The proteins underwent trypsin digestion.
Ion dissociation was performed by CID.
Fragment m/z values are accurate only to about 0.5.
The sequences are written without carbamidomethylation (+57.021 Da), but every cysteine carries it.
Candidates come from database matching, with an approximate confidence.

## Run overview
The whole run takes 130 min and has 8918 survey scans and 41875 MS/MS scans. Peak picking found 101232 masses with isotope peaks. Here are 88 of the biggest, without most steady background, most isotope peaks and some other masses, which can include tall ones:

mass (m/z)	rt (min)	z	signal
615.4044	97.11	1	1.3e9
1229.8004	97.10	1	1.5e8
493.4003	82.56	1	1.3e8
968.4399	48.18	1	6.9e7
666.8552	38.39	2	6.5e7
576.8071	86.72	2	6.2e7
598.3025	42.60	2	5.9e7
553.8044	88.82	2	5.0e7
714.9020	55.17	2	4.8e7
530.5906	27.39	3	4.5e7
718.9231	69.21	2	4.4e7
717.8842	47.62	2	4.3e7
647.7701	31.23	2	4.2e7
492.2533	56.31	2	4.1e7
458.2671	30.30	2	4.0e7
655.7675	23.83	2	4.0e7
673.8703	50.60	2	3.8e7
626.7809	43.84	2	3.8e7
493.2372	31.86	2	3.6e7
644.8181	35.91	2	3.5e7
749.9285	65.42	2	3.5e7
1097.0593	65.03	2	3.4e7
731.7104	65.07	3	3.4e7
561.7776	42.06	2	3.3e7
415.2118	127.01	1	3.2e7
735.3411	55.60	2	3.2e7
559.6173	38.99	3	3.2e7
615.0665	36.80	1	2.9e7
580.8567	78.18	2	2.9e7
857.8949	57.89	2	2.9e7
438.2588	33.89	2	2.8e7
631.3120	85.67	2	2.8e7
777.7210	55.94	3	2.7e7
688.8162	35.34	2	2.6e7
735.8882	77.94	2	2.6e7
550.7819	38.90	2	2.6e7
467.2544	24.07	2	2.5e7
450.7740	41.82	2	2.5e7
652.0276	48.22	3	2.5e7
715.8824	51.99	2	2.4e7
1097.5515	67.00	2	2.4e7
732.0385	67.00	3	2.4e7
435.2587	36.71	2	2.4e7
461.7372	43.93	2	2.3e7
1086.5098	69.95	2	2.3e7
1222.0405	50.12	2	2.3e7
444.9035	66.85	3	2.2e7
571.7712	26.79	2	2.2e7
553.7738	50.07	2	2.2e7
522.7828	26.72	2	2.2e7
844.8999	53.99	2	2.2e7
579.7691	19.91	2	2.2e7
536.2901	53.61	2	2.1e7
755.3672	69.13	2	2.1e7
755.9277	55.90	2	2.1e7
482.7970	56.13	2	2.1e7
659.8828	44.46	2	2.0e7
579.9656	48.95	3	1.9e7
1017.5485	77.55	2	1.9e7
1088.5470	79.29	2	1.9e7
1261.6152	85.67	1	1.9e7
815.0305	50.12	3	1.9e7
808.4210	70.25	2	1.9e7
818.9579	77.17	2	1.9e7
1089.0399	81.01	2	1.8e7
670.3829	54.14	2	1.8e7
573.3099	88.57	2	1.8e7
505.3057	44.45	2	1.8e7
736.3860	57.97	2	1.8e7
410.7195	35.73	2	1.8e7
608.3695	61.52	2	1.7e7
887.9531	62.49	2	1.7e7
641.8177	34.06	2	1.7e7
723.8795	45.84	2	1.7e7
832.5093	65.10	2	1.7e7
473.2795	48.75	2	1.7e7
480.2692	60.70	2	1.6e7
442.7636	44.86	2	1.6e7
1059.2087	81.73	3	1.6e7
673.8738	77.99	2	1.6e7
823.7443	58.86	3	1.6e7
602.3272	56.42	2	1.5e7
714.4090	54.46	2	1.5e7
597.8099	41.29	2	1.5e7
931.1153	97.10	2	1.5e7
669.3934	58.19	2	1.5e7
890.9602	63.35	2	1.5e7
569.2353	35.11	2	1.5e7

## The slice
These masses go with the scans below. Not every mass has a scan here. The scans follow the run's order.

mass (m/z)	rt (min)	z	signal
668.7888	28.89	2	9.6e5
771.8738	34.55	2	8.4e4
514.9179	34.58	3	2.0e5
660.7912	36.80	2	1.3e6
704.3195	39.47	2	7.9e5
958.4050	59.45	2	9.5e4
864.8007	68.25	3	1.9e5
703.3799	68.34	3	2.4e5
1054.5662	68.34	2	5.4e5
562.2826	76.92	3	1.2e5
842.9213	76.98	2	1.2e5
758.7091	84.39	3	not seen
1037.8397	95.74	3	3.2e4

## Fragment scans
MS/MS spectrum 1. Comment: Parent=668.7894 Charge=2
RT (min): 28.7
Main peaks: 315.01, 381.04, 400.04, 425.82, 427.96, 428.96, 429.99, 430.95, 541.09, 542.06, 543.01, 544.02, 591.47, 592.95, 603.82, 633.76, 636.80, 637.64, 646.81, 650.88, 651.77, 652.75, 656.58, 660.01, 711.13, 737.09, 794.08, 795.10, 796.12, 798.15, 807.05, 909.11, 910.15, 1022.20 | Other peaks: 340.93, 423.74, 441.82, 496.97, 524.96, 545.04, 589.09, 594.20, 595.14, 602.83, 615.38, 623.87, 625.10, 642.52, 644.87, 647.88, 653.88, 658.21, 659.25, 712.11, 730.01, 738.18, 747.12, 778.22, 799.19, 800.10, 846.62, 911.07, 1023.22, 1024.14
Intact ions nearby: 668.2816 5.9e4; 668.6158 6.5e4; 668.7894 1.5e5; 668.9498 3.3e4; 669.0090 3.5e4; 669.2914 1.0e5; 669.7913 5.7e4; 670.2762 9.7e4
Peptide candidates:
* GPCLDGPVCSM[Oxidation]K - 99%
Fragment matches: 315.01 -> b3; 381.04 -> y3; 400.04 -> a4; 427.96 -> b4; 524.96 -> b5-H2O; 541.09 -> y4; 543.01 -> b5; 544.02 -> b5 13C; 737.09 -> y6; 738.18 -> y6 13C; 778.22 -> b8-H2O; 794.08 -> y7; 795.10 -> y7 13C; 909.11 -> y8; 910.15 -> y8 13C; 1022.20 -> y9; 1023.22 -> y9 13C

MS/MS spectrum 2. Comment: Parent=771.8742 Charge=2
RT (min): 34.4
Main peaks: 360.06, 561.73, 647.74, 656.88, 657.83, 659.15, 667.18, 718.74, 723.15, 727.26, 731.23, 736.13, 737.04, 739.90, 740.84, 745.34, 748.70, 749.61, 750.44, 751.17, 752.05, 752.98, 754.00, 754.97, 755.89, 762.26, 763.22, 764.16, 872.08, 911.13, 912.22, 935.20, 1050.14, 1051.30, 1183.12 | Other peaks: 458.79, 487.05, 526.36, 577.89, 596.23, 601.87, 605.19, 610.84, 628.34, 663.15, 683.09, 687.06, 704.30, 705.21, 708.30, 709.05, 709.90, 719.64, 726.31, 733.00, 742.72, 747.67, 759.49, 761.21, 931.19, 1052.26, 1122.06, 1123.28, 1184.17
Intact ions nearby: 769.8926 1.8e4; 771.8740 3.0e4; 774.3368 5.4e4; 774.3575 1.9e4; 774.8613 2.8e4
Peptide candidates:
* TEGGSSLHDALDAAAK - 90%
Fragment matches: 360.06 -> y4; 628.34 -> y13++; 656.88 -> y14++; 659.15 -> y7; 751.17 -> b8-H2O; 911.13 -> y9; 912.22 -> y9 13C; 1183.12 -> b12; 1184.17 -> b12 13C

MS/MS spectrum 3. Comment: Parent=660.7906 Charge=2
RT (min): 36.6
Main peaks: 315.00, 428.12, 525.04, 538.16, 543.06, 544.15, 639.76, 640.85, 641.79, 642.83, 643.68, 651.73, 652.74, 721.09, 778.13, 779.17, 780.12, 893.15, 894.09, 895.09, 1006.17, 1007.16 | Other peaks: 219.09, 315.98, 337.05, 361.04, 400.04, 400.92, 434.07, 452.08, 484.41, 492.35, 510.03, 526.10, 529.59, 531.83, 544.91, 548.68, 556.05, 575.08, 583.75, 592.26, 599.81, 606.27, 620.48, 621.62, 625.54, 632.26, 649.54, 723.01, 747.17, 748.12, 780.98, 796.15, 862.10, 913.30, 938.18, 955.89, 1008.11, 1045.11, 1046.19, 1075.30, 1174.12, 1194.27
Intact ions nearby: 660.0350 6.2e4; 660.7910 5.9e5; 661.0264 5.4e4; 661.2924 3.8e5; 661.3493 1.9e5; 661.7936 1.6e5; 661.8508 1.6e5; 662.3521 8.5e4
Against scan 1, the neutral mass is about 16.00 Da lighter. Shared peaks include that scan's b3, b4 and b5. Shifted by that mass: that scan's y4 to 525.04, y6 to 721.09, y7 to 778.13, y8 to 893.15, y9 to 1006.17.
Peptide candidates:
* GPCLDGPVCSMK - 99%
Fragment matches: 315.00 -> b3; 361.04 -> y6++; 400.04 -> a4; 428.12 -> b4; 525.04 -> y4; 526.10 -> y4 13C; 543.06 -> b5; 544.15 -> b5 13C; 583.75 -> y10++; 632.26 -> y11++; 651.73 -> precursor-H2O++; 721.09 -> y6; 778.13 -> y7; 779.17 -> y7 13C; 796.15 -> b8; 893.15 -> y8; 894.09 -> y8 13C; 938.18 -> b9-H2O; 1006.17 -> y9; 1174.12 -> b11

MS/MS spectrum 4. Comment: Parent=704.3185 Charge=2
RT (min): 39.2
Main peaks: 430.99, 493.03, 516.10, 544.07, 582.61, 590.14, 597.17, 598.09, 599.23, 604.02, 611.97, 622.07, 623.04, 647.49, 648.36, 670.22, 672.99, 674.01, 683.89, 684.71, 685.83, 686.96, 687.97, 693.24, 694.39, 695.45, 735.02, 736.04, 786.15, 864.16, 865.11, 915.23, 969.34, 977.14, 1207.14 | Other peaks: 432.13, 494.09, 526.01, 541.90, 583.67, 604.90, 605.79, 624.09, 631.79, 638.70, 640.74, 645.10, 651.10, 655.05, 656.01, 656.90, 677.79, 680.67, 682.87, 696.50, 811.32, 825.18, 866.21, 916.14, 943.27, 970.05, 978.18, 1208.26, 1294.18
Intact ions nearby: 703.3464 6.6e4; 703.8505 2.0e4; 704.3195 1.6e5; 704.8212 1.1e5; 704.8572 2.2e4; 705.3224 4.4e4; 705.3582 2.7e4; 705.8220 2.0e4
Peptide candidates:
* ISDDLEIECEGK - 50%
* ISDDLELECEGK - 50%
The sequence fits with Ile and with Leu.
Fragment matches for the first candidate: 430.99 -> b4; 432.13 -> b4 13C; 493.03 -> y4; 494.09 -> y4 13C; 516.10 -> a5; 526.01 -> b5-H2O; 544.07 -> b5; 604.02 -> y5-H2O or y10++; 622.07 -> y5; 623.04 -> y5 13C; 645.10 -> a6; 655.05 -> b6-H2O; 672.99 -> b6; 674.01 -> b6 13C; 695.45 -> precursor-H2O++; 735.02 -> y6; 736.04 -> y6 13C; 786.15 -> b7; 864.16 -> y7; 865.11 -> y7 13C; 915.23 -> b8; 916.14 -> b8 13C; 977.14 -> y8; 978.18 -> y8 13C

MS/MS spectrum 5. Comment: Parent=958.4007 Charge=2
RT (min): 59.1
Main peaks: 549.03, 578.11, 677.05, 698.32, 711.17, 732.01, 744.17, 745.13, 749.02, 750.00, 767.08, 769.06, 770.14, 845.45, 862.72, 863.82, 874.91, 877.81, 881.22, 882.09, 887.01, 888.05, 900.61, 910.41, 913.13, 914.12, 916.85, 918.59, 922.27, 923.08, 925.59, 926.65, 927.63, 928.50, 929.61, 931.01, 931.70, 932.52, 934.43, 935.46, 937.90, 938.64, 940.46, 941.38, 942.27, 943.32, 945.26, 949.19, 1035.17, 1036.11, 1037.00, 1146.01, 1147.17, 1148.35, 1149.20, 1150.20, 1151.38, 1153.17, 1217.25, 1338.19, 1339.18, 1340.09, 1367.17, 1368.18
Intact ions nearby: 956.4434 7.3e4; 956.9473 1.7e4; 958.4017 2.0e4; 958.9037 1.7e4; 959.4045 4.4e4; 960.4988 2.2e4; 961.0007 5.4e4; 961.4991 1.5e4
Peptide candidates: none found

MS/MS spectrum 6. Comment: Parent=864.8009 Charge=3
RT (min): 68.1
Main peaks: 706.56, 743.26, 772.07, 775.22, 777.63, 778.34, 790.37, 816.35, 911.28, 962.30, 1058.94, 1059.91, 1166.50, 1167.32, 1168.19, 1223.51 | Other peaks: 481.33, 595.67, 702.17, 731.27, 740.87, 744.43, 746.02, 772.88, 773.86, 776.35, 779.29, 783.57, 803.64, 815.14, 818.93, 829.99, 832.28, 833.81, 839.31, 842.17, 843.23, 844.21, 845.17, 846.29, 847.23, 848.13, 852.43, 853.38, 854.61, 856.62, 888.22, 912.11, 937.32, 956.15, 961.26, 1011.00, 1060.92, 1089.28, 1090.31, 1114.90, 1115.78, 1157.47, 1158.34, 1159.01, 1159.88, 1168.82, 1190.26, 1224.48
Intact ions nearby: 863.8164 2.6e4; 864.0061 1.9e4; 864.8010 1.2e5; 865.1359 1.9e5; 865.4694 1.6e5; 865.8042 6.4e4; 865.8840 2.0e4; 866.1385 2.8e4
Peptide candidates: unknown

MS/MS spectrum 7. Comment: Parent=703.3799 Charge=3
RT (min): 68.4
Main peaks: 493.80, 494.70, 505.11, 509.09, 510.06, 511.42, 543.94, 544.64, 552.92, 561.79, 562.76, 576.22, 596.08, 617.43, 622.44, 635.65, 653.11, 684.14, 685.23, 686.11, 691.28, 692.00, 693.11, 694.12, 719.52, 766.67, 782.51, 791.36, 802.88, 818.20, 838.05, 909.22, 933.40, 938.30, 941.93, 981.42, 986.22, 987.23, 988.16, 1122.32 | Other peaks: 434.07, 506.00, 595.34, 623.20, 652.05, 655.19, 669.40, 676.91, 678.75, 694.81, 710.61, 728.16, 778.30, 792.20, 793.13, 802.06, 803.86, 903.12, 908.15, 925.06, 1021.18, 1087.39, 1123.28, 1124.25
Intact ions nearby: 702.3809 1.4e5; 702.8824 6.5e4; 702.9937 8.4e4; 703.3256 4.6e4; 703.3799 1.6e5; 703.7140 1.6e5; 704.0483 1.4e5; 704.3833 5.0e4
Peptide candidates:
* ELVNAPANVLTPEALAAEASK - 90%
Fragment matches: 434.07 -> y4; 493.80 -> y10++; 505.11 -> y5; 511.42 -> b10++; 544.64 -> y11++; 561.79 -> b11++; 576.22 -> y6; 710.61 -> b14++; 791.36 -> b8-H2O or y16++; 838.05 -> b17++; 938.30 -> b19++

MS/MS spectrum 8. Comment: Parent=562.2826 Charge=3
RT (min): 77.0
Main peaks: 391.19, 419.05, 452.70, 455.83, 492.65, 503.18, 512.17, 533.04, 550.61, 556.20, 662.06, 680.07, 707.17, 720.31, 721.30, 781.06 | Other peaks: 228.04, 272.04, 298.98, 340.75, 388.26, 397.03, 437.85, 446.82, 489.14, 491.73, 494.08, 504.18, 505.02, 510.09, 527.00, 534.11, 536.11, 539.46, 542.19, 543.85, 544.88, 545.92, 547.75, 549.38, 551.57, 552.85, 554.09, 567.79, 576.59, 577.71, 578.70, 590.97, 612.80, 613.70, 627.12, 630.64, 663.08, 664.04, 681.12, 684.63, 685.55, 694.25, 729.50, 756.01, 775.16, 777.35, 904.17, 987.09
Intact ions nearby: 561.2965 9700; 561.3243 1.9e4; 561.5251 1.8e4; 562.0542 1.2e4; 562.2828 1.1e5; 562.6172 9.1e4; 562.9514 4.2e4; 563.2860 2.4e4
Peptide candidates:
* LNAYEALETFNFPR - 99%
Fragment matches: 228.04 -> b2; 272.04 -> y2; 298.98 -> b3; 388.26 -> b7++; 391.19 -> y6++; 419.05 -> y3; 452.70 -> b8++; 455.83 -> y7++; 494.08 -> b9-H2O++; 503.18 -> b9++ or y8-H2O++; 512.17 -> y8++; 533.04 -> y4; 534.11 -> y4 13C; 547.75 -> y9++; 556.20 -> precursor-H2O+++; 567.79 -> b10-H2O++; 576.59 -> b10++; 590.97 -> b5; 662.06 -> b6; 680.07 -> y5; 681.12 -> y5 13C; 684.63 -> y11-H2O++; 707.17 -> b12++; 775.16 -> b7; 777.35 -> y13-H2O++; 781.06 -> y6; 904.17 -> b8

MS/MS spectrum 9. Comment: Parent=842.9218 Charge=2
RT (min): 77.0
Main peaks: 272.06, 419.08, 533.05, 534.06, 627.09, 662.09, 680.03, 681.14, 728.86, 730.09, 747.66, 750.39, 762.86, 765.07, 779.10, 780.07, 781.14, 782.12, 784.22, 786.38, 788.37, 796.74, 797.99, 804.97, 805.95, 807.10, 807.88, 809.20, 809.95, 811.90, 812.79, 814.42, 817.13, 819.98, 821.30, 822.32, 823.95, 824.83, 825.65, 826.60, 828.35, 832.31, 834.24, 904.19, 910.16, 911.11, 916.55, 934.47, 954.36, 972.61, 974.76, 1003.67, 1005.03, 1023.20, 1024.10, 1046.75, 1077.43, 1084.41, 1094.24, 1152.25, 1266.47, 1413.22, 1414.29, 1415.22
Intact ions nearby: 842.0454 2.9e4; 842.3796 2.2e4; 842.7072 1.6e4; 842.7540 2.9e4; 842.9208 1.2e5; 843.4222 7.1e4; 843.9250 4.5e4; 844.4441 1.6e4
Same neutral mass as scan 8, in a different charge state and at about the same time. Shared peaks include scan 8's b6, b8, y2, y3, y4, y5 and y6.
Peptide candidates:
* LNAYEALETFNFPR - 99%
Fragment matches: 272.06 -> y2; 419.08 -> y3; 533.05 -> y4; 662.09 -> b6; 680.03 -> y5; 781.14 -> y6; 782.12 -> y6 13C; 786.38 -> y13++; 904.19 -> b8; 910.16 -> y7; 911.11 -> y7 13C; 1023.20 -> y8; 1024.10 -> y8 13C; 1077.43 -> y9-NH3; 1094.24 -> y9; 1152.25 -> b10; 1266.47 -> b11

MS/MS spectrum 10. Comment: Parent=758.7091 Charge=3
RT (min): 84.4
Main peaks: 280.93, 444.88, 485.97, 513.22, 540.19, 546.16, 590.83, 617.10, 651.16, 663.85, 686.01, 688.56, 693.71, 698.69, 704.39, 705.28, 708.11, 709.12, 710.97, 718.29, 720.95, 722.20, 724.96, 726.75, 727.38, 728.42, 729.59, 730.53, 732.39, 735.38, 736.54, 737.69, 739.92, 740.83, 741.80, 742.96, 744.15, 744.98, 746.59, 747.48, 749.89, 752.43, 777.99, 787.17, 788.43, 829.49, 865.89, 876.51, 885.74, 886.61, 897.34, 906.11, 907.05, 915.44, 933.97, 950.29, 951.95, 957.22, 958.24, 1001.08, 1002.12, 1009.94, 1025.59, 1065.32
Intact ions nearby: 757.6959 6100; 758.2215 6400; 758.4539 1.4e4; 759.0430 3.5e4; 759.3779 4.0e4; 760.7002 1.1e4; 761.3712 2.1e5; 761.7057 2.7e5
Peptide candidates: not identified

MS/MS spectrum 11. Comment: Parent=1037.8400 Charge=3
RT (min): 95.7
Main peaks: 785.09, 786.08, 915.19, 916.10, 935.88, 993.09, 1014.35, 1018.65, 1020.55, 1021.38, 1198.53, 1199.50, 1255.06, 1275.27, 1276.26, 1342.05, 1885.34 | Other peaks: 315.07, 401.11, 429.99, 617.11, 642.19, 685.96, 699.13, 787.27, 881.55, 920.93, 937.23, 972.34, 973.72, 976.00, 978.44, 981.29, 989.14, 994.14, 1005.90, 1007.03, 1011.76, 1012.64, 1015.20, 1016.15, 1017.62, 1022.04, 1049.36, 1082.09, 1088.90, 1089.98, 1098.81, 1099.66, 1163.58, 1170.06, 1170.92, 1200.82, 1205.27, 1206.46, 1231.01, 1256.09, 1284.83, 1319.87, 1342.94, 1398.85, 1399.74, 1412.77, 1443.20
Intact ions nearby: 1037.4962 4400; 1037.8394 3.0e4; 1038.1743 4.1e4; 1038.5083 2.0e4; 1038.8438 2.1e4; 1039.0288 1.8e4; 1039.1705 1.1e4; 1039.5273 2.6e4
Peptide candidates:
* ASEWEIGYNAMVDKFENLVESGVIDPAK - 99%
Fragment matches: 315.07 -> y3; 429.99 -> y4; 642.19 -> y6; 685.96 -> y13++; 699.13 -> y7; 915.19 -> y9; 935.88 -> b16++; 993.09 -> b17++; 1014.35 -> y10; 1015.20 -> y10 13C; 1049.36 -> b18++; 1088.90 -> y20++; 1098.81 -> b19++; 1163.58 -> b20++; 1170.06 -> y21++; 1198.53 -> y22++; 1255.06 -> y23++; 1284.83 -> b23++; 1319.87 -> y24++; 1342.05 -> b24++; 1398.85 -> b25++; 1412.77 -> y25++

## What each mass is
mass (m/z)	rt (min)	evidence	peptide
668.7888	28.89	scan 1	GPCLDGPVCSM[Oxidation]K
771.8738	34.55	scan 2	TEGGSSLHDALDAAAK
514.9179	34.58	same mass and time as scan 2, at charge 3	TEGGSSLHDALDAAAK
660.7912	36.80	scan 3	GPCLDGPVCSMK
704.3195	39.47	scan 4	ISDDLEIECEGK (I or L uncertain)
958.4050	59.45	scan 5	not assigned
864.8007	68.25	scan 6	not assigned
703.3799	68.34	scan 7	ELVNAPANVLTPEALAAEASK
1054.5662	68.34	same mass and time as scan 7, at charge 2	ELVNAPANVLTPEALAAEASK
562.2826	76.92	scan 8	LNAYEALETFNFPR
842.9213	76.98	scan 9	LNAYEALETFNFPR
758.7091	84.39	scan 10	not assigned
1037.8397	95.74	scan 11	ASEWEIGYNAMVDKFENLVESGVIDPAK